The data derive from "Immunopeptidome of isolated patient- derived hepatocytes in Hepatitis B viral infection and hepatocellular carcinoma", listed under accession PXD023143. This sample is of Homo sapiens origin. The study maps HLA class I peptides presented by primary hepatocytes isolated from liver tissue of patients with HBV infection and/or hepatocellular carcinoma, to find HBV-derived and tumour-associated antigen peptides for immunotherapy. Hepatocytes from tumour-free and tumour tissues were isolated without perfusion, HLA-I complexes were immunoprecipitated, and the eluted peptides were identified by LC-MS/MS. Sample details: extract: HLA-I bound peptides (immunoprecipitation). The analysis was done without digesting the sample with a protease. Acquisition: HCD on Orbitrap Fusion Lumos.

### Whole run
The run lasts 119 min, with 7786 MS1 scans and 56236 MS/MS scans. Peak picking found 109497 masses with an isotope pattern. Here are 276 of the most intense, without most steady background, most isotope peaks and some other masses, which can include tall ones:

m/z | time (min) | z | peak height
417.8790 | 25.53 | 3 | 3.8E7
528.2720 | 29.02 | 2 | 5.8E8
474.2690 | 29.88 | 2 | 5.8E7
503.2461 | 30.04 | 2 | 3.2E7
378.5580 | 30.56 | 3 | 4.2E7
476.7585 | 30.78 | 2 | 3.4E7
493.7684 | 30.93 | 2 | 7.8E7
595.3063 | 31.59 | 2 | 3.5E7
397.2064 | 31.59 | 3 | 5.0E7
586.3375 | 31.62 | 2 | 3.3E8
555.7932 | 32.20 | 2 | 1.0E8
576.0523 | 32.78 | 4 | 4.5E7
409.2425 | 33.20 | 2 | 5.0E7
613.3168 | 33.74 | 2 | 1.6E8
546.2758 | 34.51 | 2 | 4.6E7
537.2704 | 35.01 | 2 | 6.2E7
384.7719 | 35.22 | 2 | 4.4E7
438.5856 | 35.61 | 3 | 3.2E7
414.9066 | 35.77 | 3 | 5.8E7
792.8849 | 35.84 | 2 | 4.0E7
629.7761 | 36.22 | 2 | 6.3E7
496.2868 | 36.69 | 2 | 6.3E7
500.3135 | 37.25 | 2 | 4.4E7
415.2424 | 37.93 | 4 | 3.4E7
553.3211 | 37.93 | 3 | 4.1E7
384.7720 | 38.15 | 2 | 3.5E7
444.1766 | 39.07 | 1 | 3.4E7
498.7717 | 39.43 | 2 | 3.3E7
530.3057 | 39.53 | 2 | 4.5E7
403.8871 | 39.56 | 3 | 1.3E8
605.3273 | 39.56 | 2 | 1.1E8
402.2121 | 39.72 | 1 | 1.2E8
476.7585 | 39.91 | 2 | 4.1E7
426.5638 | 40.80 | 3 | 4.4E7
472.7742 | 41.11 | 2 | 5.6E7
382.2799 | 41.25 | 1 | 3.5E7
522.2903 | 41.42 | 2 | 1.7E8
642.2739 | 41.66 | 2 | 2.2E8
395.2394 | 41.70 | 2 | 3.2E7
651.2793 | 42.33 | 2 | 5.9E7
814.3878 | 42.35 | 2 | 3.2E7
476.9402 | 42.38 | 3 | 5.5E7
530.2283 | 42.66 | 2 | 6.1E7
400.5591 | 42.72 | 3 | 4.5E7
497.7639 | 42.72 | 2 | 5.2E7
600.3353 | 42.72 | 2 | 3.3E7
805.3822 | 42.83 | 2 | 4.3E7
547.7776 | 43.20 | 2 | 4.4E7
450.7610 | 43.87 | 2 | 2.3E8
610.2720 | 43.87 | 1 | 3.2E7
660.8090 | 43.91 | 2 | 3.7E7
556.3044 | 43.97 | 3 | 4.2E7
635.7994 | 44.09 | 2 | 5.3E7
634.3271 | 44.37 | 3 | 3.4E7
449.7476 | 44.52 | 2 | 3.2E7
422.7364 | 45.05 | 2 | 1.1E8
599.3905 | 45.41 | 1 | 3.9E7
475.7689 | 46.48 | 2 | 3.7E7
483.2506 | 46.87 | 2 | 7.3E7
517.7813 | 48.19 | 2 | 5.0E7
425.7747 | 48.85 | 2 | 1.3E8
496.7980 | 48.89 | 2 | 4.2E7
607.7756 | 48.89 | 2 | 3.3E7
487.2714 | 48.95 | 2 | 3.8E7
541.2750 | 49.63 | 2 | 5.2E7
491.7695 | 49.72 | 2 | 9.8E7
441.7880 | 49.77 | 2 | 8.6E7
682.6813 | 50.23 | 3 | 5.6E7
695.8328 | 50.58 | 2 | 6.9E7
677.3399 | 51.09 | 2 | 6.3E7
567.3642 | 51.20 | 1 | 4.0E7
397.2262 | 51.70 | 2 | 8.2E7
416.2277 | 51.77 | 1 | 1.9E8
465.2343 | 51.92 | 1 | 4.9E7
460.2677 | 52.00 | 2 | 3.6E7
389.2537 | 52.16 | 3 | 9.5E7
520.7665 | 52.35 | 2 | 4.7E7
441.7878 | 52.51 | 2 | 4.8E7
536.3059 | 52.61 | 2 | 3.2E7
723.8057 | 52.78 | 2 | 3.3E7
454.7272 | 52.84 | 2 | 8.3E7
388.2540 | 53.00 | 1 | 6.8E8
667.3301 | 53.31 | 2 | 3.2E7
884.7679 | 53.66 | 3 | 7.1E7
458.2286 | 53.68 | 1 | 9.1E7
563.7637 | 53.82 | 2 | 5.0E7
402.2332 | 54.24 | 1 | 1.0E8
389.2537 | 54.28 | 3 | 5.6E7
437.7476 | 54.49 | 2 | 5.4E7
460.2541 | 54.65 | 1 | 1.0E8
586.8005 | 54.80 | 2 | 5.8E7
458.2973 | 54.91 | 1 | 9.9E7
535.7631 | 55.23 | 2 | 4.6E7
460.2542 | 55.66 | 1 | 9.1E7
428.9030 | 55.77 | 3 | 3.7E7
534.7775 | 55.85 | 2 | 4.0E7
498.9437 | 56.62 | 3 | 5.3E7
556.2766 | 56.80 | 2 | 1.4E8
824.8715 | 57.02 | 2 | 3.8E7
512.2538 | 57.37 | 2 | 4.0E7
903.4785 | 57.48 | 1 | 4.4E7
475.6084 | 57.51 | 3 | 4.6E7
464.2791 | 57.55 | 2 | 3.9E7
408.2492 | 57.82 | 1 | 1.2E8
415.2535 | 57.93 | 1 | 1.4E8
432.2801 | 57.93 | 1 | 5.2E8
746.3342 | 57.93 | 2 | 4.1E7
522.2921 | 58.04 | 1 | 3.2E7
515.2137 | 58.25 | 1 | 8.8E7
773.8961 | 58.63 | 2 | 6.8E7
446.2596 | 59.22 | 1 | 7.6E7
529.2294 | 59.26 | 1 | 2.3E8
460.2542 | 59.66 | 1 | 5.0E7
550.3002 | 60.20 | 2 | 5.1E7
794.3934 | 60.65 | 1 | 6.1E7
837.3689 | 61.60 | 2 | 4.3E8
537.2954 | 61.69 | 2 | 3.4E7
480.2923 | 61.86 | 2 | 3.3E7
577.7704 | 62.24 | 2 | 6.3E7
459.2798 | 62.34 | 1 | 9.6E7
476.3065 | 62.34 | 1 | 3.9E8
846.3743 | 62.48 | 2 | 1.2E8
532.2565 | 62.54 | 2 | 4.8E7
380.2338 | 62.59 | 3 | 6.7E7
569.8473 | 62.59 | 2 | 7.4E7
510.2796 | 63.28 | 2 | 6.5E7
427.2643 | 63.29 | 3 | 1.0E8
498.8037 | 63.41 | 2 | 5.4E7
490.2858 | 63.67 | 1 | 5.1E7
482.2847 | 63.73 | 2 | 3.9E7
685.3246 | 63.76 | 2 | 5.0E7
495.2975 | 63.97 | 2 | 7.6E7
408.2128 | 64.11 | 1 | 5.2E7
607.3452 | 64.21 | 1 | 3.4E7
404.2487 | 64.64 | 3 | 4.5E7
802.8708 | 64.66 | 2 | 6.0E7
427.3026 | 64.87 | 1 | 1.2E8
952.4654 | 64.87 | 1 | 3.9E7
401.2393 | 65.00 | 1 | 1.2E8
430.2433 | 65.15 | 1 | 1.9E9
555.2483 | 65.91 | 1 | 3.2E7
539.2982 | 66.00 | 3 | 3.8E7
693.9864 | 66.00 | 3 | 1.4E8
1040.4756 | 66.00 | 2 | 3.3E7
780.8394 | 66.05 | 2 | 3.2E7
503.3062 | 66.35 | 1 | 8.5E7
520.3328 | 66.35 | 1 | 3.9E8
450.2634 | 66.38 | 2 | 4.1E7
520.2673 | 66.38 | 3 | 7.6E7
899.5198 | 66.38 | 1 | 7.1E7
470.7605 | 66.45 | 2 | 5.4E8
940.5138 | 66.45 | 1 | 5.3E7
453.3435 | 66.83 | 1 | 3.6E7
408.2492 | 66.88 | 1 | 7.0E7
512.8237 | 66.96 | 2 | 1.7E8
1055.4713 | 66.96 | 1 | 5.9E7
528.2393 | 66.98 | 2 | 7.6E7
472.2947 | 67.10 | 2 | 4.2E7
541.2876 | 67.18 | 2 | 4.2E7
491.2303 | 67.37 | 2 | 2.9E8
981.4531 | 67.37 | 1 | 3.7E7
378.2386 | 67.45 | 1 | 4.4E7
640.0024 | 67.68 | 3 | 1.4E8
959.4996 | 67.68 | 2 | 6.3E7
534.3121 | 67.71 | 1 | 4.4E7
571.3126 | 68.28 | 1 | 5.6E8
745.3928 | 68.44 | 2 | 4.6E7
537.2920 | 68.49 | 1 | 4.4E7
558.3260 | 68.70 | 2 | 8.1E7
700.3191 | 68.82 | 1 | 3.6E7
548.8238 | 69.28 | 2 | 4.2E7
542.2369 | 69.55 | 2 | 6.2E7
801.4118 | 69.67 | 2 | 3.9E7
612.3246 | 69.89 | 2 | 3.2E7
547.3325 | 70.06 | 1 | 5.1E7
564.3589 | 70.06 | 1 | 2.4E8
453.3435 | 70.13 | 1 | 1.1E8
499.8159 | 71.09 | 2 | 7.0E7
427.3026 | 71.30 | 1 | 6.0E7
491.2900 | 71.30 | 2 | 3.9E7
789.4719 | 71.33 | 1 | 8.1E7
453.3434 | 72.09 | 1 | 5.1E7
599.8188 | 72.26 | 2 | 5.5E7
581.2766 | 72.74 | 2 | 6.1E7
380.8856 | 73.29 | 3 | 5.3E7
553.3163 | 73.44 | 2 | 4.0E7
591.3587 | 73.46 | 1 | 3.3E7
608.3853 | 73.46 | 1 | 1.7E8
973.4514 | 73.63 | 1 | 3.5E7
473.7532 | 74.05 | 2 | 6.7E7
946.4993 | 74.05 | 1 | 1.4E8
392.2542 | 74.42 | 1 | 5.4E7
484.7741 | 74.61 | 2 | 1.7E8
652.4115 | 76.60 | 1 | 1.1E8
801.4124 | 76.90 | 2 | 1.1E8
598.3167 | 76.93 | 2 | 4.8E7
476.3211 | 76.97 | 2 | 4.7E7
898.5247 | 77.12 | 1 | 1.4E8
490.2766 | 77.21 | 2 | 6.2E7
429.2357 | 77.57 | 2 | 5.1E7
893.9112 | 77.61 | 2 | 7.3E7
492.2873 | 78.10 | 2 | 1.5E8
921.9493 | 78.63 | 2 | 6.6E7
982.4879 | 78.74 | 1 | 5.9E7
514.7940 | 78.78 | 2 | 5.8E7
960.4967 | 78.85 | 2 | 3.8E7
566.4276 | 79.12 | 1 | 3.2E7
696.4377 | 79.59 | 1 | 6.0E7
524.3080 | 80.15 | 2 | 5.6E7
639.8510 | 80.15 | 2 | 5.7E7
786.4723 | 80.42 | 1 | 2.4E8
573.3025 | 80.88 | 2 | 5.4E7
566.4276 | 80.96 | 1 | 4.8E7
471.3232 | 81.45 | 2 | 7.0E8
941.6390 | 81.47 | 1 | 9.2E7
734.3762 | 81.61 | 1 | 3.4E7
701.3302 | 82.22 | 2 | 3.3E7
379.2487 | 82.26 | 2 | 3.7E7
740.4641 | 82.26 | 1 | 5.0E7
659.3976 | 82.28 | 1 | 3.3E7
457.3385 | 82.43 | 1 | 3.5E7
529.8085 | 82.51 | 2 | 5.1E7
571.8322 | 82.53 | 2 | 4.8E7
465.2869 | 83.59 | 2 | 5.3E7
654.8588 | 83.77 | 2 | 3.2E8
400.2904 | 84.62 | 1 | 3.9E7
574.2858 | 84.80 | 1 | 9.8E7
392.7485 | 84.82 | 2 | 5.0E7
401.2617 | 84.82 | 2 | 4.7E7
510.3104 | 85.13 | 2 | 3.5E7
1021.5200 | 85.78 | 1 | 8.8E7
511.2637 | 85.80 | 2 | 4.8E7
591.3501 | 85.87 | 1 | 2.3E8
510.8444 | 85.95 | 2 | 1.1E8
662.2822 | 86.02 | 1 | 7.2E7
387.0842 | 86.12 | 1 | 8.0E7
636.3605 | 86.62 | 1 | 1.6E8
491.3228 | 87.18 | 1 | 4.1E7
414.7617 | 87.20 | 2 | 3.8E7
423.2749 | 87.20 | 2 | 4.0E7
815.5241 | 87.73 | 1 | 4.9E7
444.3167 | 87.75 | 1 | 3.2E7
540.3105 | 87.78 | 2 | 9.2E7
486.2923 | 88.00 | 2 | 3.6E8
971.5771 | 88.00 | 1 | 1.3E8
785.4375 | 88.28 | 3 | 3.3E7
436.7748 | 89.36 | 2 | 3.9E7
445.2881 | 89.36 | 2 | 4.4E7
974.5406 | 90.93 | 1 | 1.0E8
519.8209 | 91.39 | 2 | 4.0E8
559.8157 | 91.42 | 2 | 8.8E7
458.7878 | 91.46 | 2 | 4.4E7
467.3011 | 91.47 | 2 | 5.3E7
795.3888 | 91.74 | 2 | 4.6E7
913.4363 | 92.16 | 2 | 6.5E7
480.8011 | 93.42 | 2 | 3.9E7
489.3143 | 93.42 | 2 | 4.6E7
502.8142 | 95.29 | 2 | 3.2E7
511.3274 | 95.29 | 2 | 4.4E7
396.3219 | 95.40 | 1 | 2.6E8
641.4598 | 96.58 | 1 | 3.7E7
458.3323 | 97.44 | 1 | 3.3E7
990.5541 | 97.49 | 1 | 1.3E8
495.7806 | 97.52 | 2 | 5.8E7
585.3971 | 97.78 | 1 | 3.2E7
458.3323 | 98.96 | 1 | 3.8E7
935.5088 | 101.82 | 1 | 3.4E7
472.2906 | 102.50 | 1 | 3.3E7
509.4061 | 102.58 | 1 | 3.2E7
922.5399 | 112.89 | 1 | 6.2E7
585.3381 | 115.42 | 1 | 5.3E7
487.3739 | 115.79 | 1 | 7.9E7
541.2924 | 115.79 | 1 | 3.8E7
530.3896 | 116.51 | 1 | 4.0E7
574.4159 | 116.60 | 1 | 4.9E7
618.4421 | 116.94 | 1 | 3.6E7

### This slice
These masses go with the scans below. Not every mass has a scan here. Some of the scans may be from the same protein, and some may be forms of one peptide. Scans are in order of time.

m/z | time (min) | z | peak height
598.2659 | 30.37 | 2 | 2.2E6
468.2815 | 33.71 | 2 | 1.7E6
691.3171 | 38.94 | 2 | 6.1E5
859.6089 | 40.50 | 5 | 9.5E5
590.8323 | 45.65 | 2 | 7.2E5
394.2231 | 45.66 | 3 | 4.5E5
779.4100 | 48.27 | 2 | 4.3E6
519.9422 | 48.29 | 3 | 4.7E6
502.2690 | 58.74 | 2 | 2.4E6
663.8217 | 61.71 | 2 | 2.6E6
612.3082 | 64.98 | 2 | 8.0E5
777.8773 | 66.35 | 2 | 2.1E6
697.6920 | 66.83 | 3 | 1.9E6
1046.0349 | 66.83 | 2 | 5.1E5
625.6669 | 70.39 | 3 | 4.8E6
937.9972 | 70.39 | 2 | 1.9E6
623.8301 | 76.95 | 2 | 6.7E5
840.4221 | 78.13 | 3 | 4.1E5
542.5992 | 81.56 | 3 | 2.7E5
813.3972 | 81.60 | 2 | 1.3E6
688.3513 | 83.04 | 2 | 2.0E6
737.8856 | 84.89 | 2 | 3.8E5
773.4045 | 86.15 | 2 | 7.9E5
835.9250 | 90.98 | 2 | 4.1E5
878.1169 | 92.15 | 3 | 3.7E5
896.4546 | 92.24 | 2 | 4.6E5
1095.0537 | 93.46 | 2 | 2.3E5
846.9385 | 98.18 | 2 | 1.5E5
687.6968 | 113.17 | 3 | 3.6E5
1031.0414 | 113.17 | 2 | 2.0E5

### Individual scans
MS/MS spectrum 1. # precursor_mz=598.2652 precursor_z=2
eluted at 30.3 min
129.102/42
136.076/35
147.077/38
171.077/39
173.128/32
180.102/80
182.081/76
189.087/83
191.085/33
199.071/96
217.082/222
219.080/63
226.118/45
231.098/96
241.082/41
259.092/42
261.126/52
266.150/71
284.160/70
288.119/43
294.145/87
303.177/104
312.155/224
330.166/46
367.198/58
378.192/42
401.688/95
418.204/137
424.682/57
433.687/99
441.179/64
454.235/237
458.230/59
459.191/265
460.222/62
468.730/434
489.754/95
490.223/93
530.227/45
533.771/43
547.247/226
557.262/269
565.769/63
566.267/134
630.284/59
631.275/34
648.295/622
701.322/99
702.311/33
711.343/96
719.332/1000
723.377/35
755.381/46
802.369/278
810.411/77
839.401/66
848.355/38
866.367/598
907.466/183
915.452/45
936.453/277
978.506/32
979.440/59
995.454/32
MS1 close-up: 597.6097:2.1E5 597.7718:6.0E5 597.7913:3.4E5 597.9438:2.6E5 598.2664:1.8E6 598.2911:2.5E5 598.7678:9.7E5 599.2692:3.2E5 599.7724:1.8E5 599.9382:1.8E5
Proposed sequence: ESIM[Oxidation]ATEDRQ
Confidence in the match: 0.99
Ions assigned:
y1: 147.08
a2: 189.09
internal-M[Oxidation]A-CO: 191.09
b2-H2O: 199.07
b2: 217.08
internal-M[Oxidation]A: 219.08
internal-TE: 231.10
internal-IM[Oxidation]: 261.13
y2: 303.18
b3-H2O: 312.16
b3: 330.17
y7-CH4SO++: 401.69
y3: 418.20
y7-H2O++: 424.68
y7++: 433.69
b4-H2O: 459.19
b5-H2O: 530.23
y4: 547.25
prec-CH4SO++: 566.27
y5-H2O: 630.28
b6-H2O: 631.28
y5: 648.30
y6-H2O: 701.32
y6-NH3: 702.31
y6: 719.33
y7-CH4SO: 802.37
y7-H2O: 848.36
y7: 866.37
y8-CH4SO: 915.45

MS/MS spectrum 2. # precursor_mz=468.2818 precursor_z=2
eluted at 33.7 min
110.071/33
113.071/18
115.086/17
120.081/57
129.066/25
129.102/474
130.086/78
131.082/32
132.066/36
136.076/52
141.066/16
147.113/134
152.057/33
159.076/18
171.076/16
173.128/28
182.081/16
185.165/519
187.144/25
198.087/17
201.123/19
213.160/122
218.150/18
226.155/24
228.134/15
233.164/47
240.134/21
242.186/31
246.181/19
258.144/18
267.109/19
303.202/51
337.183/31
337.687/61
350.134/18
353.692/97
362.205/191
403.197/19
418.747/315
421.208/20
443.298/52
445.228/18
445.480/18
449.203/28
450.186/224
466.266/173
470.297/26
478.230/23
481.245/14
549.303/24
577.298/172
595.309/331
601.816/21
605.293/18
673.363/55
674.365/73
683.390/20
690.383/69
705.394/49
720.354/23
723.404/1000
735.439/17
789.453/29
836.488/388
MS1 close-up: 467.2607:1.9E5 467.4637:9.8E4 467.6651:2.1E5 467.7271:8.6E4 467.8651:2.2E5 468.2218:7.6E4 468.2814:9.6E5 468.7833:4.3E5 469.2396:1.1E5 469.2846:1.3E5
Proposed sequence: VLKEYGVK
Confidence in the match: 0.99
Ions assigned:
y1-H2O: 129.10
y1-NH3: 130.09
Imm-Y: 136.08
y1: 147.11
a2: 185.17
b2: 213.16
internal-KE-H2O: 240.13
internal-LK: 242.19
y2: 246.18
internal-KE: 258.14
y3: 303.20
b6-NH3++: 337.18
internal-EYG: 350.13
y6-NH3++: 353.69
y6++: 362.21
internal-KEY-H2O: 403.20
y7++: 418.75
internal-KEY: 421.21
internal-EYGV: 449.20
y4: 466.27
b4: 470.30
internal-KEYG: 478.23
y5-H2O: 577.30
y5: 595.31
b6: 690.38
y6-H2O: 705.39
y6: 723.40
b7: 789.45
y7: 836.49

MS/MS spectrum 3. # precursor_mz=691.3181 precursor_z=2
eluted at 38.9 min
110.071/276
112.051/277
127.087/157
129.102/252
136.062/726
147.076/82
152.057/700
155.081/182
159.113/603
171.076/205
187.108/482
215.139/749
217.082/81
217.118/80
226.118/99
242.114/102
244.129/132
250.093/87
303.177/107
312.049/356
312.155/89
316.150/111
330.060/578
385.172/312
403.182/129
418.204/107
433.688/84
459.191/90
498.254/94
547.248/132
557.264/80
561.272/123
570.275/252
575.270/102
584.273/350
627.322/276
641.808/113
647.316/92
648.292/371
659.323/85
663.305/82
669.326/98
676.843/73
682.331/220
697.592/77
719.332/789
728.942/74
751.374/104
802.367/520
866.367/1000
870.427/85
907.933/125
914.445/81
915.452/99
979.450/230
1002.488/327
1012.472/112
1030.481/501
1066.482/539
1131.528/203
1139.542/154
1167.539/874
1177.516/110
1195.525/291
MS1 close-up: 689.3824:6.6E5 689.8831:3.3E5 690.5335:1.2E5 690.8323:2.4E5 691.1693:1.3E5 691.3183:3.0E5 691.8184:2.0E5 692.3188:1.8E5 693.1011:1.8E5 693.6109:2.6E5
Compared with scan 1, this peptide measures about 186.11 Da heavier. Recurring here: that scan's y1, y2, y3, y4, y5, y6, y7 and y7++. Shifted by that mass: that scan's b2 to 403.18 (b4 here).
Proposed sequence: SVESIM[Oxidation]ATEDRQ
Confidence in the match: 0.99
Ions assigned:
y1: 147.08
a2: 159.11
b2: 187.11
y2: 303.18
b3: 316.15
b4-H2O: 385.17
b4: 403.18
y3: 418.20
y7++: 433.69
b5-H2O: 498.25
y4: 547.25
y5: 648.29
b6: 663.31
y6: 719.33
y7-CH4SO: 802.37
y7: 866.37
y8-CH4SO: 915.45
y8: 979.45
y9-CH4SO: 1002.49
y9: 1066.48
y10-CH4SO: 1131.53
y10-H2O: 1177.52
y10: 1195.53

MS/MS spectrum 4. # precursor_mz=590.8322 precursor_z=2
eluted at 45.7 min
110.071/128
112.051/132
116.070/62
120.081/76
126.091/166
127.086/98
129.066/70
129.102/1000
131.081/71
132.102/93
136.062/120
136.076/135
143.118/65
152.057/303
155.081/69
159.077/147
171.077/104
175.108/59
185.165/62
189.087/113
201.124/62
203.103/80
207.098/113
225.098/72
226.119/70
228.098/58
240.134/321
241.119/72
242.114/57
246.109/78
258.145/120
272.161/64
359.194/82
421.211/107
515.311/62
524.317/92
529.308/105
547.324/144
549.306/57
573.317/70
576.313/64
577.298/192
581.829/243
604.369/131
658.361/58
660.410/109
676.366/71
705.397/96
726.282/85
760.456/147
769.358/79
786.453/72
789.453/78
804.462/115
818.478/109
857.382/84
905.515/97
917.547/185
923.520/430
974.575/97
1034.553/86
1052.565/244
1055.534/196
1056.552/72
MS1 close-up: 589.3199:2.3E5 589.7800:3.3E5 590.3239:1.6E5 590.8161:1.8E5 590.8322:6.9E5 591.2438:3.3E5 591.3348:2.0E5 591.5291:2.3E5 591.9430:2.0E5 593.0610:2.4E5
Proposed sequence: KEYGVKVLGTS
Confidence in the match: 0.99
Ions assigned:
internal-GT-CO: 131.08
Imm-Y: 136.08
internal-GT: 159.08
y2-H2O: 189.09
y2: 207.10
b2-H2O: 240.13
b2-NH3: 241.12
y3-H2O: 246.11
b2: 258.15
internal-LGT: 272.16
y4-H2O: 359.19
b3: 421.21
b10-H2O++: 529.31
a5: 549.31
b5: 577.30
prec-H2O++: 581.83
y6: 604.37
b6: 705.40
y8: 760.46
b7-H2O: 786.45
b7: 804.46
y9-H2O: 905.52
b8: 917.55
y9: 923.52
b9: 974.58
y10-H2O: 1034.55
y10: 1052.57

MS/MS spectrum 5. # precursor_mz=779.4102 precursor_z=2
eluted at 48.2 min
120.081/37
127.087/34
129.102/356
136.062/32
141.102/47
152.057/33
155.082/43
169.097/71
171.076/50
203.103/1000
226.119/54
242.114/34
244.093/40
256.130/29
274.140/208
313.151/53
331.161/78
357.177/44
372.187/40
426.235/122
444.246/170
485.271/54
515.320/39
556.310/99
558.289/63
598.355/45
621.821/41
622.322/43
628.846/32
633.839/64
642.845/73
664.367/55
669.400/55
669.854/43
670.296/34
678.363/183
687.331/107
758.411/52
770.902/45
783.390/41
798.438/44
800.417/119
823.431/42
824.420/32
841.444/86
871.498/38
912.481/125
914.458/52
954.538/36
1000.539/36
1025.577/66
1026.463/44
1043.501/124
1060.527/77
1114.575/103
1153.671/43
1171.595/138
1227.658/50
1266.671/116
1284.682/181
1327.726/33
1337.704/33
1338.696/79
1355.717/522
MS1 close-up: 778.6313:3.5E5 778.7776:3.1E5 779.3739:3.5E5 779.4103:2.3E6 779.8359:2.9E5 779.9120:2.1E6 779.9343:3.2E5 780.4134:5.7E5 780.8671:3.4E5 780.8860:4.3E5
Proposed sequence: SDKLNEINEKIAPS
Confidence in the match: 0.99
Ions assigned:
internal-AP-CO: 141.10
internal-AP: 169.10
y2: 203.10
internal-NE: 244.09
y3-H2O: 256.13
y3: 274.14
b3-H2O: 313.15
b3: 331.16
internal-LNE: 357.18
internal-NEK: 372.19
b4-H2O: 426.24
b4: 444.25
internal-KLNE: 485.27
y5: 515.32
b5: 558.29
b11-H2O++: 633.84
b11++: 642.85
b12-NH3++: 669.85
b12++: 678.36
b6: 687.33
y7: 758.41
prec-NH3++: 770.90
b7-NH3: 783.39
b7: 800.42
b8: 914.46
y9: 1000.54
b9: 1043.50
y10: 1114.58
b10: 1171.60
y11: 1227.66
b11-H2O: 1266.67
b11: 1284.68
a12: 1327.73
b12-H2O: 1337.70
b12-NH3: 1338.70
b12: 1355.72

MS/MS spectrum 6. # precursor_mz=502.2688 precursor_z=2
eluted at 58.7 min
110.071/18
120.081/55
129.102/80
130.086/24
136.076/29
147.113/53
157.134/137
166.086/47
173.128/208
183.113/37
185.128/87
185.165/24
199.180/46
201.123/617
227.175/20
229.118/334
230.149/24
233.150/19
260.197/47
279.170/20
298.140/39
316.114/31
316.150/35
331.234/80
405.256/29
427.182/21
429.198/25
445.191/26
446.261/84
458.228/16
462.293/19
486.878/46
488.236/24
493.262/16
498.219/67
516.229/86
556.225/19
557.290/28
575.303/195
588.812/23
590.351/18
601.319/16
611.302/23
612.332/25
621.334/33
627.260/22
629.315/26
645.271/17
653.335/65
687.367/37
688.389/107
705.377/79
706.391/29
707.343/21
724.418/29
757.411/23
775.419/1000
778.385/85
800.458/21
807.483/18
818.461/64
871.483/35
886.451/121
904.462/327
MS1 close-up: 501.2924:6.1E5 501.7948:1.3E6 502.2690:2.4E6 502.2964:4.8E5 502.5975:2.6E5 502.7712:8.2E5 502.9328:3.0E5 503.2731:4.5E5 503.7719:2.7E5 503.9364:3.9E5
Proposed sequence: VESIEDALK
Confidence in the match: 0.99
Ions assigned:
y1-H2O: 129.10
y1-NH3: 130.09
y1: 147.11
internal-AL-CO: 157.13
internal-AL: 185.13
a2: 201.12
b2: 229.12
y2: 260.20
b3-H2O: 298.14
internal-EDA: 316.11
b3: 316.15
y3: 331.23
internal-IEDA: 429.20
internal-SIED: 445.19
y4: 446.26
prec-H2O++: 493.26
y5-H2O: 557.29
y5: 575.30
y6: 688.39
y7-H2O: 757.41
y7: 775.42
y8-H2O: 886.45
y8: 904.46

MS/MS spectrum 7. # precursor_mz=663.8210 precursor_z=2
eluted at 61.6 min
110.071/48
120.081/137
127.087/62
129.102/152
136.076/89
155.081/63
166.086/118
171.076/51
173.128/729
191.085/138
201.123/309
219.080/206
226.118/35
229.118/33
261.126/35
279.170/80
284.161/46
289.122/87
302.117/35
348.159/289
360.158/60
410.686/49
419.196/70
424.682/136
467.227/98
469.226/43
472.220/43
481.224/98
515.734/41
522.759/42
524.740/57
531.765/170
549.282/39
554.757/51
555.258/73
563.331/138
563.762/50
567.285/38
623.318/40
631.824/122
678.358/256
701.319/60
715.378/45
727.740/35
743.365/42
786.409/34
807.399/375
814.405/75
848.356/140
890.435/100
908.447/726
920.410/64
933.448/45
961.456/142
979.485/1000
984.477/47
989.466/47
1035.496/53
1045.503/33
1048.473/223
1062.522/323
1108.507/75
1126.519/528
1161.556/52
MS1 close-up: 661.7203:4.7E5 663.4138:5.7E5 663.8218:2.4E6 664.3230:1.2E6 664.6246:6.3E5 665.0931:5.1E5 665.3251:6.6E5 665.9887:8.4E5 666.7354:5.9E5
Proposed sequence: SIM[Oxidation]ATEDRQLF
Confidence in the match: 0.99
Ions assigned:
Imm-F: 120.08
y1: 166.09
a2: 173.13
internal-M[Oxidation]A-CO: 191.09
b2: 201.12
internal-M[Oxidation]A: 219.08
internal-IM[Oxidation]: 261.13
y2: 279.17
b3-CH4SO: 284.16
b3: 348.16
b4: 419.20
b9-H2O++: 515.73
b9++: 524.74
y9-CH4SO++: 531.77
y9-H2O++: 554.76
y4: 563.33
y9++: 563.76
prec-CH4SO++: 631.82
y5: 678.36
y6: 807.40
y7-H2O: 890.44
y7: 908.45
b8: 920.41
y8: 979.49
b9-CH4SO: 984.48
b9: 1048.47
y9-CH4SO: 1062.52
y9-H2O: 1108.51
y9: 1126.52
b10: 1161.56

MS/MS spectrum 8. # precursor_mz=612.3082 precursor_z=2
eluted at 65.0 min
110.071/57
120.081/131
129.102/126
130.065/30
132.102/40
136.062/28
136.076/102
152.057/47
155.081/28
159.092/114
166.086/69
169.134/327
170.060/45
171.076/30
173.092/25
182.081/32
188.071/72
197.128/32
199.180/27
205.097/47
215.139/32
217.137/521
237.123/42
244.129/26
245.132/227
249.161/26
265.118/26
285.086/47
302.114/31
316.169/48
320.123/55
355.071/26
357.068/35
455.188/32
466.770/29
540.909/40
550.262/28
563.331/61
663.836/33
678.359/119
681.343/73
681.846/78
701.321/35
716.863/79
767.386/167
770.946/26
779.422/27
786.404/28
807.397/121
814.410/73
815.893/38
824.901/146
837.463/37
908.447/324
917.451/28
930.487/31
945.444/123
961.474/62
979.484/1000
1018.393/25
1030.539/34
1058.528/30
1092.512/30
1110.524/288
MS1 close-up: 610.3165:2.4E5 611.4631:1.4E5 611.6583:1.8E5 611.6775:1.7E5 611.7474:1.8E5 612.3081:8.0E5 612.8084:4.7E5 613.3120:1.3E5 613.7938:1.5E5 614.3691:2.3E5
Against scan 7, the neutral mass is about 103.03 Da lighter. Shared peaks include scan 7's y1, y4, y5, y6, y7 and y8. Moved by the same mass: that scan's b3 to 245.13 (b2 here), b4 to 316.17 (b3 here), b9 to 945.44 (b8 here), b10 to 1058.53 (b9 here).
Proposed sequence: IMATEDRQLF
Confidence in the match: 0.99
Ions assigned:
Imm-F: 120.08
internal-AT-H2O: 155.08
y1: 166.09
internal-AT: 173.09
a2: 217.14
b2: 245.13
b3: 316.17
y4: 563.33
y5: 678.36
y6: 807.40
y7: 908.45
a8: 917.45
b8: 945.44
y8-H2O: 961.47
y8: 979.48
a9: 1030.54
b9: 1058.53
y9-H2O: 1092.51
y9: 1110.52

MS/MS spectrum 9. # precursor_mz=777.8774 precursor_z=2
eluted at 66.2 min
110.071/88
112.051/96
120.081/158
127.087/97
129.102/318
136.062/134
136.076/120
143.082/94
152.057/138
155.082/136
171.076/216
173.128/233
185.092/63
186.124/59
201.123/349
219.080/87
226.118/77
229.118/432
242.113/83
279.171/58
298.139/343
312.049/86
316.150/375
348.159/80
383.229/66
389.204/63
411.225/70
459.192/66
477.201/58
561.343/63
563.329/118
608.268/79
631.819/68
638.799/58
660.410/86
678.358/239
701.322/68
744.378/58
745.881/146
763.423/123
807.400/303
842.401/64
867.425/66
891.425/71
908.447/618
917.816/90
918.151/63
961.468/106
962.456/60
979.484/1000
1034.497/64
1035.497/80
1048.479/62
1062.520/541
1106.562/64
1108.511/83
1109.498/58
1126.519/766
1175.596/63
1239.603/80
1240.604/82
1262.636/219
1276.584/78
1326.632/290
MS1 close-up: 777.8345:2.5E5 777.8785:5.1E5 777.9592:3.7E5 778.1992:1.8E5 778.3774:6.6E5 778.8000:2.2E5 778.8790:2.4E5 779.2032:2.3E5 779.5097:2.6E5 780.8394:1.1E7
Compared with scan 7, this peptide measures about 228.11 Da heavier. Shared peaks include that scan's y2, y4, y5, y6, y7, y8 and y9. Moved by the same mass, divided by the ion's charge: that scan's b9 to 1276.58 (b11 here), b9++ to 638.80 (b11++ here).
Proposed sequence: VESIM[Oxidation]ATEDRQLF
Confidence in the match: 0.99
Ions assigned:
Imm-F: 120.08
a2: 201.12
internal-M[Oxidation]A: 219.08
b2: 229.12
y2: 279.17
b3-H2O: 298.14
b3: 316.15
internal-SIM[Oxidation]: 348.16
b4-H2O: 411.23
internal-ESIM[Oxidation]: 477.20
y4: 563.33
b11++: 638.80
y5: 678.36
prec-CH4SO++: 745.88
y6: 807.40
y7-NH3: 891.43
y7: 908.45
y8-H2O: 961.47
y8-NH3: 962.46
y8: 979.48
y9-CH4SO: 1062.52
y9-H2O: 1108.51
y9-NH3: 1109.50
y9: 1126.52
y10: 1239.60
y10 iso1: 1240.60
y11-CH4SO: 1262.64
b11: 1276.58
y11: 1326.63

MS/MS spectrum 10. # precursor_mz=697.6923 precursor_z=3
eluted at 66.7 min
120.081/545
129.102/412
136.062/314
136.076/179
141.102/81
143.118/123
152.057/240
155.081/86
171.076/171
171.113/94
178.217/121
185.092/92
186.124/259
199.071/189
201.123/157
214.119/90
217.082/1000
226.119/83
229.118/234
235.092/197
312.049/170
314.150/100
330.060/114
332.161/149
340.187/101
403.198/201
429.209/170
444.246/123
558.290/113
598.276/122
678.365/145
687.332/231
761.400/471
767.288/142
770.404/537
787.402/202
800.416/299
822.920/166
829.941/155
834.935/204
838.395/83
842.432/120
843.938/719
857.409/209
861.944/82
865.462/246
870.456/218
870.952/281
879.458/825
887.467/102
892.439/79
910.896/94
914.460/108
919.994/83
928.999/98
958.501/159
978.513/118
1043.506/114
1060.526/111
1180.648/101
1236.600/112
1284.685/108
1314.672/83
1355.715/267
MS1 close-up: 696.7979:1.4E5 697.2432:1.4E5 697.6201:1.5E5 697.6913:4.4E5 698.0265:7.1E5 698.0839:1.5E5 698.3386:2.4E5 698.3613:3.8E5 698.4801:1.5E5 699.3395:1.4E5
Compared with scan 5, the neutral mass is about 533.25 Da heavier. The peaks in common include that scan's b5, b6, b7, b8, b9, b11, b12 and b12++.
Proposed sequence: SDKLNEINEKIAPSFAVES
Confidence in the match: 0.99
Ions assigned:
Imm-F: 120.08
internal-AV-CO: 143.12
internal-AV: 171.11
internal-PS: 185.09
internal-VE-CO: 201.12
y2-H2O: 217.08
internal-VE: 229.12
y2: 235.09
internal-PSF-H2O: 314.15
internal-PSF: 332.16
internal-APSF: 403.20
b4: 444.25
b5: 558.29
b12++: 678.37
b6: 687.33
b14-H2O++: 761.40
b14++: 770.40
b7: 800.42
b15-H2O++: 834.94
b15++: 843.94
b16-H2O++: 870.46
b16-NH3++: 870.95
b16++: 879.46
b8: 914.46
b17-H2O++: 919.99
b17++: 929.00
b9: 1043.51
b11: 1284.69
b12: 1355.72

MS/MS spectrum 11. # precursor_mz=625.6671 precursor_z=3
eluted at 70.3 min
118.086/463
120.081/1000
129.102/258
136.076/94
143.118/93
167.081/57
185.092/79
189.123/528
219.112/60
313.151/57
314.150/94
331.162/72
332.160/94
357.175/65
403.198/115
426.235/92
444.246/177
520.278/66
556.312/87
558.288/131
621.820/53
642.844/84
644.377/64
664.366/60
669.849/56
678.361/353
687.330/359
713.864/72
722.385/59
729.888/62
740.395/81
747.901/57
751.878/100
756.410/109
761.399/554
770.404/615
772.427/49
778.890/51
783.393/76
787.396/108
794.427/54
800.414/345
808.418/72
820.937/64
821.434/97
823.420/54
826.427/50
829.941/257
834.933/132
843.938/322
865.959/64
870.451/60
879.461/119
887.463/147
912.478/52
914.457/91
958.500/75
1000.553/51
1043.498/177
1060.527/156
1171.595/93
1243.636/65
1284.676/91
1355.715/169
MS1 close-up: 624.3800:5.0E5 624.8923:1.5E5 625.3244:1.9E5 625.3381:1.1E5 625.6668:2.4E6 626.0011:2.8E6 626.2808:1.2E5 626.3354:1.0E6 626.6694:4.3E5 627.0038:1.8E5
Relative to scan 10, the neutral mass is about 216.08 Da lighter. Recurring here: that scan's b8, b9, b11, b12, b12++, b14++, b15++ and b16++.
Proposed sequence: SDKLNEINEKIAPSFAV
Confidence in the match: 0.99
Ions assigned:
y1: 118.09
Imm-F: 120.08
internal-PS-H2O: 167.08
internal-PS: 185.09
y2: 189.12
internal-FA: 219.11
b3-H2O: 313.15
internal-PSF-H2O: 314.15
b3: 331.16
internal-PSF: 332.16
internal-LNE: 357.18
internal-APSF: 403.20
b4-H2O: 426.24
b4: 444.25
y5: 520.28
b5: 558.29
b11++: 642.84
b12-NH3++: 669.85
b12++: 678.36
b6: 687.33
b14-H2O++: 761.40
b14++: 770.40
b7-NH3: 783.39
b7: 800.41
b15-H2O++: 834.93
b15++: 843.94
b16-H2O++: 870.45
b16++: 879.46
b8: 914.46
b9: 1043.50
b10: 1171.60
b11: 1284.68
b12: 1355.72

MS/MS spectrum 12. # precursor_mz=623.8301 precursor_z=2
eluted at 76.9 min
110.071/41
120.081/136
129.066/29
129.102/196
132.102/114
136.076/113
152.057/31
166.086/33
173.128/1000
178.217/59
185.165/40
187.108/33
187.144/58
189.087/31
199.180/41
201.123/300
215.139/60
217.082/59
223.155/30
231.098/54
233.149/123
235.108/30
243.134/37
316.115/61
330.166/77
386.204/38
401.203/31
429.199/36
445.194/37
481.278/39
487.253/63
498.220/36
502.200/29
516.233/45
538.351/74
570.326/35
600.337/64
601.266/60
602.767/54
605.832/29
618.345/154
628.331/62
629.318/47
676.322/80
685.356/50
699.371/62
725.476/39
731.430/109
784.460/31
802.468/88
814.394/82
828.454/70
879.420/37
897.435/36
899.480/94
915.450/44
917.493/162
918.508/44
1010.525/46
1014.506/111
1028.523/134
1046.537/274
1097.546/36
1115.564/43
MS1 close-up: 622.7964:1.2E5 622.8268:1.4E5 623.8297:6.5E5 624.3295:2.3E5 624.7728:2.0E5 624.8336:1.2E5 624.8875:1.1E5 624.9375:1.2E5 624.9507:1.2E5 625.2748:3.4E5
Proposed sequence: SIEDALKAADTI
Confidence in the match: 0.99
Ions assigned:
y1: 132.10
a2: 173.13
internal-DT-CO: 189.09
b2: 201.12
y2-H2O: 215.14
internal-DT: 217.08
y2: 233.15
internal-IE: 243.13
internal-EDA: 316.12
b3: 330.17
internal-KAAD: 386.20
y4-H2O: 401.20
internal-IEDA: 429.20
b4: 445.19
b5-H2O: 498.22
b5: 516.23
y6-H2O: 600.34
y6: 618.35
b6: 629.32
y7: 731.43
y8-H2O: 784.46
y8: 802.47
b8: 828.45
b9: 899.48
y9: 917.49
b10: 1014.51
y10-H2O: 1028.52
y10: 1046.54
b11-H2O: 1097.55
b11: 1115.56

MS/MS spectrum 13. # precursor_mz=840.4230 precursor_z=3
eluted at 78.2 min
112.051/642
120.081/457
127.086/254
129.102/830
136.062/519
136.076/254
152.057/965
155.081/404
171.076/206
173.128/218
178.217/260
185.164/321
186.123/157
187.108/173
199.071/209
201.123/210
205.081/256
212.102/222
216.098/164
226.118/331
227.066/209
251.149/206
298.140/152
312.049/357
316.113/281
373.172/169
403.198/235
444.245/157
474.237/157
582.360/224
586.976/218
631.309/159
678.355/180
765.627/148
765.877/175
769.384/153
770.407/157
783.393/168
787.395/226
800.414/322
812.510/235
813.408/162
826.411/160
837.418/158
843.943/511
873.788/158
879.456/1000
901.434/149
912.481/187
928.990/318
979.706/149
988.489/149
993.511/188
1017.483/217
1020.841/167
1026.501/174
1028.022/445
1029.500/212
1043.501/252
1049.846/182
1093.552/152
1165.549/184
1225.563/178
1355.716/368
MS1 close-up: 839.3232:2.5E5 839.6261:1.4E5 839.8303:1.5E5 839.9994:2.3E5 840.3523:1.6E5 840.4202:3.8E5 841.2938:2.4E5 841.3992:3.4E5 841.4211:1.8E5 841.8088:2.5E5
Against scan 10, the neutral mass is about 428.19 Da heavier. The peaks in common include scan 10's b7, b9, b12, b12++, b14++, b15++, b16++ and b17++.
Proposed sequence: SDKLNEINEKIAPSFAVESIEDA
Confidence in the match: 0.99
Ions assigned:
Imm-F: 120.08
y2: 205.08
y3-H2O: 316.11
internal-APSF: 403.20
b4: 444.25
internal-PSFAVE: 631.31
b12++: 678.36
b14++: 770.41
b7-NH3: 783.39
b7: 800.41
b15++: 843.94
b16++: 879.46
b17++: 928.99
b18++: 993.51
b19-H2O++: 1028.02
y19-H2O++: 1029.50
b9: 1043.50
b12: 1355.72

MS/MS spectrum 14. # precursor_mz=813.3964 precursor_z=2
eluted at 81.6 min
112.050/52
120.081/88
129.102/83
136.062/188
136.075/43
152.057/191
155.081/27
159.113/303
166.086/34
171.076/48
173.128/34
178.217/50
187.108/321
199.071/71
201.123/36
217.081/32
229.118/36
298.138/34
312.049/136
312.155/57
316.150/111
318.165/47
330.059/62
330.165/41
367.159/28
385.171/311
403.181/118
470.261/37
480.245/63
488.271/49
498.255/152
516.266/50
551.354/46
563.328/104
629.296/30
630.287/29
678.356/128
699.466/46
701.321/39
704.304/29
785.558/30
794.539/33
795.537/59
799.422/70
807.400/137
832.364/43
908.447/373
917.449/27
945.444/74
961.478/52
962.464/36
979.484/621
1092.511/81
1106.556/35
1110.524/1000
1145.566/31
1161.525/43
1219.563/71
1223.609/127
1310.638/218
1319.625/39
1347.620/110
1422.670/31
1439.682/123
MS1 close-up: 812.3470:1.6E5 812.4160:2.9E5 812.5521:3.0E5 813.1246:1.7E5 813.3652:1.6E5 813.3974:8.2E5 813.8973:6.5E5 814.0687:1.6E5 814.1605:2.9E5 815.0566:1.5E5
Against scan 8, the neutral mass is about 402.18 Da heavier. The peaks in common include scan 8's y1, y4, y5, y6, y7, y8 and y9. Moved by the same mass: that scan's b8 to 1347.62 (b12 here).
Proposed sequence: SVESIMATEDRQLF
Confidence in the match: 0.99
Ions assigned:
Imm-F: 120.08
a2: 159.11
y1: 166.09
internal-SI-CO: 173.13
b2: 187.11
internal-ES-H2O: 199.07
internal-SI: 201.12
internal-ES: 217.08
internal-VE: 229.12
b3-H2O: 298.14
internal-ESI-H2O: 312.16
b3: 316.15
internal-ESI: 330.17
b4-H2O: 385.17
b4: 403.18
a5: 488.27
b5-H2O: 498.26
b5: 516.27
y4: 563.33
b6-H2O: 629.30
y5: 678.36
y6: 807.40
y7: 908.45
y8-H2O: 961.48
y8-NH3: 962.46
y8: 979.48
y9-H2O: 1092.51
y9: 1110.52
b11: 1219.56
y10: 1223.61
y11: 1310.64
a12: 1319.63
b12: 1347.62
y12: 1439.68

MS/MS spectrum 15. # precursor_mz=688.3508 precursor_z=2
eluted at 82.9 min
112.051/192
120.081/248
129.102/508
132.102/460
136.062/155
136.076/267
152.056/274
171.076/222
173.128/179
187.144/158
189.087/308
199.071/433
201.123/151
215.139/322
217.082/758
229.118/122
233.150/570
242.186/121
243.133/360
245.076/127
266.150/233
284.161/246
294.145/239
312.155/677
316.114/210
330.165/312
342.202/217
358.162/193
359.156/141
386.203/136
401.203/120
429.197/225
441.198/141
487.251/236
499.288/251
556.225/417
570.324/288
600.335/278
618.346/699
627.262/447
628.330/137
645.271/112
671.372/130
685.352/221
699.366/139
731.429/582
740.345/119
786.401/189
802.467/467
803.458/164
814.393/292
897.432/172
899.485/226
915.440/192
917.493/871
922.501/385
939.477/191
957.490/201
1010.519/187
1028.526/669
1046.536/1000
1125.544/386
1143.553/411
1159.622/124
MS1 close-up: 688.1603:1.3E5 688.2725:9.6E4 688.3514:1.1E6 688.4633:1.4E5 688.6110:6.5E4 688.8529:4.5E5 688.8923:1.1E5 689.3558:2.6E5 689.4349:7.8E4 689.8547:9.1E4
Compared with scan 12, this peptide measures about 129.04 Da heavier. The peaks in common include that scan's y1, y2, y6, y7, y8, y9 and y10. Shifted by that mass: scan 12's b2 to 330.17 (b3 here), b5 to 645.27 (b6 here), b8 to 957.49 (b9 here), b9 to 1028.53 (b10 here), b10 to 1143.55 (b11 here).
Proposed sequence: ESIEDALKAADTI
Confidence in the match: 0.99
Ions assigned:
y1: 132.10
internal-SI-CO: 173.13
a2: 189.09
b2-H2O: 199.07
internal-SI: 201.12
y2-H2O: 215.14
b2: 217.08
y2: 233.15
internal-LK: 242.19
internal-IE: 243.13
internal-ED: 245.08
b3-H2O: 312.16
internal-EDA: 316.11
b3: 330.17
internal-IED: 358.16
internal-AADT: 359.16
internal-KAAD: 386.20
y4-H2O: 401.20
internal-IEDA: 429.20
b4-H2O: 441.20
b5-H2O: 556.23
y6-H2O: 600.34
y6: 618.35
b6-H2O: 627.26
b6: 645.27
y7: 731.43
b7-H2O: 740.35
y8: 802.47
y9-H2O: 899.49
y9: 917.49
b9-H2O: 939.48
b9: 957.49
b10-H2O: 1010.52
b10: 1028.53
y10: 1046.54
b11-H2O: 1125.54
b11: 1143.55
y11: 1159.62

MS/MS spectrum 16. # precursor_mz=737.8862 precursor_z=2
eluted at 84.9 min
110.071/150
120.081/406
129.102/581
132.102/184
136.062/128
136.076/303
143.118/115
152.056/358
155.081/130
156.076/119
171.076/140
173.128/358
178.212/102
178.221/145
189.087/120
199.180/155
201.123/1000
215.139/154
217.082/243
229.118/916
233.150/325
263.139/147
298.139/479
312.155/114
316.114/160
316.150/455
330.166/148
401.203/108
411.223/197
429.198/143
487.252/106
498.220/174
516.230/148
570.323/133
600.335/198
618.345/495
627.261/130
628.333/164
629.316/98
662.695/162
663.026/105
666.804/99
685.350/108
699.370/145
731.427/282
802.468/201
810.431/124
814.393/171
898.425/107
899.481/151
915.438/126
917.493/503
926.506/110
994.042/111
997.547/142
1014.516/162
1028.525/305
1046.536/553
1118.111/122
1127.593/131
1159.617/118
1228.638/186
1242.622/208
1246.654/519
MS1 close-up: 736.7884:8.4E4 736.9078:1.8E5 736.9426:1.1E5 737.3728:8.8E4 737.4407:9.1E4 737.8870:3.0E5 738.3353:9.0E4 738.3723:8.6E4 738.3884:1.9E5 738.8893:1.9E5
Against scan 15, the neutral mass is about 99.07 Da heavier. Shared peaks include that scan's y1, y2, y6, y7, y8, y9, y10 and y11. Shifted by that mass: that scan's b2 to 316.15 (b3 here), b10 to 1127.59 (b11 here), b11 to 1242.62 (b12 here).
Proposed sequence: VESIEDALKAADTI
Confidence in the match: 0.99
Ions assigned:
y1: 132.10
internal-ES-CO: 189.09
a2: 201.12
y2-H2O: 215.14
internal-ES: 217.08
b2: 229.12
y2: 233.15
b3-H2O: 298.14
internal-EDA: 316.11
b3: 316.15
y3-H2O: 330.17
y4-H2O: 401.20
b4-H2O: 411.22
internal-IEDA: 429.20
y6-H2O: 600.34
y6: 618.35
y7: 731.43
y8: 802.47
y9-H2O: 899.48
y9: 917.49
y10-H2O: 1028.53
y10: 1046.54
b11: 1127.59
y11: 1159.62
y12-H2O: 1228.64
b12: 1242.62
y12: 1246.65

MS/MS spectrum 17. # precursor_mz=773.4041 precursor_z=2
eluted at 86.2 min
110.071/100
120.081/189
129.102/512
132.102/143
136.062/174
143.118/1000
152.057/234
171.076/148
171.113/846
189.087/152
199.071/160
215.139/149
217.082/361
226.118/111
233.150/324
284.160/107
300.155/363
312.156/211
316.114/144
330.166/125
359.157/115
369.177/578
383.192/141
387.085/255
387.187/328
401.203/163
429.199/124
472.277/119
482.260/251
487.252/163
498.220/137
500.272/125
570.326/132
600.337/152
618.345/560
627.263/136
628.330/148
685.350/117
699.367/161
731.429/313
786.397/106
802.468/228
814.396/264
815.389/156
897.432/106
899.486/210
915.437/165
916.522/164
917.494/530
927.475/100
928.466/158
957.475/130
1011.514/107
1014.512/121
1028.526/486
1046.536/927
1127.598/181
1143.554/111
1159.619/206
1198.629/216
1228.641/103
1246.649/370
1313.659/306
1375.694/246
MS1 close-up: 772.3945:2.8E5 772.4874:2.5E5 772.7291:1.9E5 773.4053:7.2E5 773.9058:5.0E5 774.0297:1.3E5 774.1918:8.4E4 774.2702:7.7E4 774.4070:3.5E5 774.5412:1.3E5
Against scan 16, the neutral mass is about 71.04 Da heavier. Recurring here: scan 16's y2, y6, y7, y8, y9, y10, y11 and y12. Moved by the same mass: scan 16's b2 to 300.16 (b3 here), b3 to 387.19 (b4 here), b11 to 1198.63 (b12 here), b12 to 1313.66 (b13 here).
Proposed sequence: AVESIEDALKAADTI
Confidence in the match: 0.99
Ions assigned:
y1: 132.10
a2: 143.12
b2: 171.11
internal-ES-CO: 189.09
internal-ES-H2O: 199.07
y2-H2O: 215.14
internal-ES: 217.08
y2: 233.15
b3: 300.16
internal-EDA: 316.11
y3-H2O: 330.17
internal-AADT: 359.16
b4-H2O: 369.18
b4: 387.19
y4-H2O: 401.20
internal-IEDA: 429.20
a5: 472.28
b5-H2O: 482.26
b5: 500.27
y6-H2O: 600.34
y6: 618.35
y7: 731.43
y8: 802.47
y9-H2O: 899.49
y9: 917.49
b9: 928.47
y10-H2O: 1028.53
y10: 1046.54
b11: 1127.60
y11: 1159.62
b12: 1198.63
y12-H2O: 1228.64
y12: 1246.65
b13: 1313.66
y13: 1375.69

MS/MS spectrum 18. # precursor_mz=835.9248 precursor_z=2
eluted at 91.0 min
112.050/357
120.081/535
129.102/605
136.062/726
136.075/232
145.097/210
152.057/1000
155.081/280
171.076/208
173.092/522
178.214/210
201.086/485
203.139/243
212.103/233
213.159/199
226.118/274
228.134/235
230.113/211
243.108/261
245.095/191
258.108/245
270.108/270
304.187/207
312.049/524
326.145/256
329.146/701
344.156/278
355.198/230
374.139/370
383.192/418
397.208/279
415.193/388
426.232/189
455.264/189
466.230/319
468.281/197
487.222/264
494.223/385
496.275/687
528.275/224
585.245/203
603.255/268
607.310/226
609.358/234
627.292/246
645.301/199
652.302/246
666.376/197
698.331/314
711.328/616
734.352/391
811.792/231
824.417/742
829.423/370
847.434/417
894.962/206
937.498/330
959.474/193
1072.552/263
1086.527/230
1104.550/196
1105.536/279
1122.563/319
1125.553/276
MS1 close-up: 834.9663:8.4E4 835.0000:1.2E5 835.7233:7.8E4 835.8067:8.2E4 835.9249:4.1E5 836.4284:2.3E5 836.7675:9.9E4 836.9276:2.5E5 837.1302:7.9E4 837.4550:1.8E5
Proposed sequence: AEQPDGLILGMGGQTAL
Confidence in the match: 0.99
Ions assigned:
a2: 173.09
b2: 201.09
y2: 203.14
internal-GGQ: 243.11
internal-PDG: 270.11
y3: 304.19
b3: 329.15
internal-GGQT: 344.16
internal-PDGL: 383.19
internal-PDGLI: 496.28
y6-H2O: 528.28
internal-PDGLIL: 609.36
b7: 711.33
y8: 734.35
b8: 824.42
y9-H2O: 829.42
y9: 847.43
b9: 937.50
b11: 1125.55

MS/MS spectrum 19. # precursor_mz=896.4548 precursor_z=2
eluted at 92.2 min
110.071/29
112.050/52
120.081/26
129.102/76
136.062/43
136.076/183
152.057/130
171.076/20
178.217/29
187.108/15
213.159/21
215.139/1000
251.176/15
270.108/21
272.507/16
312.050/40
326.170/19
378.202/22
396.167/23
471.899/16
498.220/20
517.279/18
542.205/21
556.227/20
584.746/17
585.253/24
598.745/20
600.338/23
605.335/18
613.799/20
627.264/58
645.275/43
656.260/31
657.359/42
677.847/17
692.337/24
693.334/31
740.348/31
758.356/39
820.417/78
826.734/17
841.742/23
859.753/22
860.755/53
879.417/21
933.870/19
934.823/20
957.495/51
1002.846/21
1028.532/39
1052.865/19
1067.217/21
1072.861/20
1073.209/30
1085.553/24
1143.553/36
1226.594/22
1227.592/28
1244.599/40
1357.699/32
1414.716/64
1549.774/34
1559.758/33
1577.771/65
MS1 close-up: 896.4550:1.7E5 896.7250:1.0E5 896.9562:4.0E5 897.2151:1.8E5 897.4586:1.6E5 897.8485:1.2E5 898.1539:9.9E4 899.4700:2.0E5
Against scan 15, the neutral mass is about 416.21 Da heavier. The peaks in common include that scan's b6, b9, b10 and b11.
Proposed sequence: ESIEDALKAADTIGYPV
Confidence in the match: 0.99
Ions assigned:
Imm-Y: 136.08
y2: 215.14
y3: 378.20
b5-H2O: 556.23
b12-H2O++: 613.80
b6-H2O: 627.26
b6: 645.28
b7-H2O: 740.35
b7: 758.36
b9: 957.50
b10: 1028.53
b11: 1143.55
b12-H2O: 1226.59
b12-NH3: 1227.59
b12: 1244.60
b13: 1357.70
b14: 1414.72
a15: 1549.77
b15-H2O: 1559.76
b15: 1577.77

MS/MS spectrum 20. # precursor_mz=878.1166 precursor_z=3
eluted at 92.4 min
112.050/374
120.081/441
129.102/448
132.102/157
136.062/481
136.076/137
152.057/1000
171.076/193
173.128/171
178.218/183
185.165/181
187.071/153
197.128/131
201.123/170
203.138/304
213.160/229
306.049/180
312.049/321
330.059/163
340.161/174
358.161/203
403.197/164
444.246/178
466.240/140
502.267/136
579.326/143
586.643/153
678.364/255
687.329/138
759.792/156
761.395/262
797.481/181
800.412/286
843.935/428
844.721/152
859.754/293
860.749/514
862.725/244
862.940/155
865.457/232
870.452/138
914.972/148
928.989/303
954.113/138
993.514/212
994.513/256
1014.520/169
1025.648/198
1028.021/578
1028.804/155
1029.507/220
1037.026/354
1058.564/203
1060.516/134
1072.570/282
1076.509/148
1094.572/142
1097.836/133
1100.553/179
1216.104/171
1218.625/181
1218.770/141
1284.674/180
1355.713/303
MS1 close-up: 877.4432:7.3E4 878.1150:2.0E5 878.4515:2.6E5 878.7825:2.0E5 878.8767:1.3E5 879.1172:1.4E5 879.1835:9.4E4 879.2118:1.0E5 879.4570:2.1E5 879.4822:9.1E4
Against scan 13, the neutral mass is about 113.08 Da heavier. Recurring here: scan 13's b4, b7, b12, b12++, b15++, b17++ and b18++.
Proposed sequence: SDKLNEINEKIAPSFAVESIEDAL
Confidence in the match: 0.90
Ions assigned:
Imm-F: 120.08
y1: 132.10
y2: 203.14
internal-IED: 358.16
internal-APSF: 403.20
b4: 444.25
internal-PSFAV: 502.27
b12++: 678.36
b6: 687.33
b14-H2O++: 761.40
b7: 800.41
b15++: 843.94
b16-H2O++: 870.45
b17++: 928.99
b18++: 993.51
b19-H2O++: 1028.02
y19-NH3++: 1029.51
b19++: 1037.03
b11: 1284.67
b12: 1355.71

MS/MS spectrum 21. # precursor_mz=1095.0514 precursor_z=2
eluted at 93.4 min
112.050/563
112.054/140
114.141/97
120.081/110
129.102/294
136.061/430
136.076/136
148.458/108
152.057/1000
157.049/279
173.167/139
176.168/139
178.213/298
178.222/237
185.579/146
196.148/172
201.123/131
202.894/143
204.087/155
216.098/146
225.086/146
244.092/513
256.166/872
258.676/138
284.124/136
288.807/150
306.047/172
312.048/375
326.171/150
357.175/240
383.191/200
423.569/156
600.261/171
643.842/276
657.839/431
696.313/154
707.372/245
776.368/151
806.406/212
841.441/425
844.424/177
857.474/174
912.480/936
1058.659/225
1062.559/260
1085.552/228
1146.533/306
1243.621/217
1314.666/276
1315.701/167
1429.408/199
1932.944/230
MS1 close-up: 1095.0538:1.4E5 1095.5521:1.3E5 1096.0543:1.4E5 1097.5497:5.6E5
Against scan 20, this peptide measures about 443.24 Da lighter. Moved by the same mass, divided by the ion's charge: scan 20's b6 to 244.09 (b2 here), b7 to 357.18 (b3 here), b11 to 841.44 (b7 here), b12 to 912.48 (b8 here), b17++ to 707.37 (b13++ here).
Proposed sequence: NEINEKIAPSFAVESIEDAL
Confidence in the match: 0.90
Ions assigned:
Imm-F: 120.08
a2: 216.10
b2: 244.09
b3: 357.18
b5: 600.26
b12++: 657.84
b13++: 707.37
y7: 776.37
b15-H2O++: 806.41
b7: 841.44
b8: 912.48
b11: 1243.62
b12: 1314.67

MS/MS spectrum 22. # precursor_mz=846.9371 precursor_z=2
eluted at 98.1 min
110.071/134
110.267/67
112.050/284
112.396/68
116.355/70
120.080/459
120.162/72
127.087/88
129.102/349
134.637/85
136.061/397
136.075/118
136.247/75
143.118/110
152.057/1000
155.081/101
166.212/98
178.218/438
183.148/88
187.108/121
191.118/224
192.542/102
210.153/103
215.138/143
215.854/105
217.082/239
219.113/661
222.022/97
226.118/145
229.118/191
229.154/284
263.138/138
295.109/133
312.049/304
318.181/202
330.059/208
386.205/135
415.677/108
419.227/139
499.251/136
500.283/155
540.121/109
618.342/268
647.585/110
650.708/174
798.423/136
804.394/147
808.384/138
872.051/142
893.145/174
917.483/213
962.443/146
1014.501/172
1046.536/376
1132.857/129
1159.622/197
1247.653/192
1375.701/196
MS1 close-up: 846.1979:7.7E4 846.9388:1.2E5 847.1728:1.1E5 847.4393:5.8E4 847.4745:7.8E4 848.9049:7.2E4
Compared with scan 17, this peptide measures about 147.07 Da heavier. The peaks in common include scan 17's y6, y9, y10, y11 and y13. Moved by the same mass: that scan's b2 to 318.18 (b3 here).
Proposed sequence: FAVESIEDALKAADTI
Confidence in the match: 0.90
Ions assigned:
Imm-F: 120.08
a2: 191.12
y2-H2O: 215.14
b2: 219.11
b3: 318.18
internal-KAAD: 386.21
y6: 618.34
y9: 917.48
b9: 962.44
y10: 1046.54
y11: 1159.62
y13: 1375.70

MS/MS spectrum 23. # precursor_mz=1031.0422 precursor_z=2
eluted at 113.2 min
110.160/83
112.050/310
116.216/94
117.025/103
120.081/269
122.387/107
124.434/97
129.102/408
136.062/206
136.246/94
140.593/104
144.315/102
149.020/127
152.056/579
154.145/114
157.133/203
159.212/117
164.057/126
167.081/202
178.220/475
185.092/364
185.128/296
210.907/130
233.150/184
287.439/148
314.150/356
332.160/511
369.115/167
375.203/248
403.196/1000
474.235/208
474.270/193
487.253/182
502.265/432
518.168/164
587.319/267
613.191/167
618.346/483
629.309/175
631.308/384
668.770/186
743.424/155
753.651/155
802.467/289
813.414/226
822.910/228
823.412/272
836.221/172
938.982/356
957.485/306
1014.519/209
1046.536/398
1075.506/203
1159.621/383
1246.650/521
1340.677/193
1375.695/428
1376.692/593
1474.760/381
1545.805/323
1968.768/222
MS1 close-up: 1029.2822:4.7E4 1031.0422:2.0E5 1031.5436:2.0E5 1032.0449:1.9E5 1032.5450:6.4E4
Compared with scan 22, this peptide measures about 368.21 Da heavier. The peaks in common include scan 22's y6, y10, y11 and y13. Moved by the same mass: scan 22's b2 to 587.32 (b6 here).
Proposed sequence: IAPSFAVESIEDALKAADTI
Confidence in the match: 0.99
Ions assigned:
Imm-F: 120.08
a2: 157.13
b2: 185.13
y2: 233.15
internal-PSF-H2O: 314.15
internal-PSF: 332.16
internal-APSF: 403.20
internal-PSFAV: 502.27
b6: 587.32
y6: 618.35
internal-PSFAVE: 631.31
y8: 802.47
y18++: 938.98
y10: 1046.54
y11: 1159.62
y12: 1246.65
y13: 1375.70
y13 iso1: 1376.69
y14: 1474.76
y15: 1545.81

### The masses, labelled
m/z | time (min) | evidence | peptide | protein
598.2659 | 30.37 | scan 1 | ESIM[Oxidation]ATEDRQ | CPS1
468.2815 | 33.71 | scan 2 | VLKEYGVK | CPS1
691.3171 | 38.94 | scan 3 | SVESIM[Oxidation]ATEDRQ | CPS1
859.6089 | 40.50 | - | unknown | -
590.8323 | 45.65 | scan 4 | KEYGVKVLGTS | CPS1
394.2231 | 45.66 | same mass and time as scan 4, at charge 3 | KEYGVKVLGTS | CPS1
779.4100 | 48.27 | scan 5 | SDKLNEINEKIAPS | CPS1
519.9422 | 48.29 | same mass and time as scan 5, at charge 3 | SDKLNEINEKIAPS | CPS1
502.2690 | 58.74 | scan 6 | VESIEDALK | CPS1
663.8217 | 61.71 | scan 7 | SIM[Oxidation]ATEDRQLF | CPS1
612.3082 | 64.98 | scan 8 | IMATEDRQLF | CPS1
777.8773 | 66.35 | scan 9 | VESIM[Oxidation]ATEDRQLF | CPS1
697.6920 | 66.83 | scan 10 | SDKLNEINEKIAPSFAVES | CPS1
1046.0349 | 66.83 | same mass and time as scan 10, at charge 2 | SDKLNEINEKIAPSFAVES | CPS1
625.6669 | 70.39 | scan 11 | SDKLNEINEKIAPSFAV | CPS1
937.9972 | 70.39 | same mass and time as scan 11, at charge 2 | SDKLNEINEKIAPSFAV | CPS1
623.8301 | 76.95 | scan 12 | SIEDALKAADTI | CPS1
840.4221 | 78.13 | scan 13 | SDKLNEINEKIAPSFAVESIEDA | CPS1
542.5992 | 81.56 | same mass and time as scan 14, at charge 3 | SVESIMATEDRQLF | CPS1
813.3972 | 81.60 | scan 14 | SVESIMATEDRQLF | CPS1
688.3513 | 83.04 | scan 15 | ESIEDALKAADTI | CPS1
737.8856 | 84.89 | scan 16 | VESIEDALKAADTI | CPS1
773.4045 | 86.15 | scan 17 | AVESIEDALKAADTI | CPS1
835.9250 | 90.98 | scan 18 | AEQPDGLILGMGGQTAL | CPS1
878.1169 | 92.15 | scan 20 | SDKLNEINEKIAPSFAVESIEDAL | CPS1
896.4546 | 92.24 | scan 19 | ESIEDALKAADTIGYPV | CPS1
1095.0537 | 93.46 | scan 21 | NEINEKIAPSFAVESIEDAL | CPS1
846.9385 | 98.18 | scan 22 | FAVESIEDALKAADTI | CPS1
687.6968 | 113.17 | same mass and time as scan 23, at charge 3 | IAPSFAVESIEDALKAADTI | CPS1
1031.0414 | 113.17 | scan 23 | IAPSFAVESIEDALKAADTI | CPS1

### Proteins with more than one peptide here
- Scans 1, 2, 3, 4, 5, 6, 7, 8, 9, 10, 11, 12, 13, 14, 15, 16, 17, 18, 19, 20, 21, 22 and 23: 23 peptides of Carbamoyl-phosphate synthase [ammonia], mitochondrial (CPS1, P31327). These scans cover residues 498-514 and 525-584 of its 1500 residues.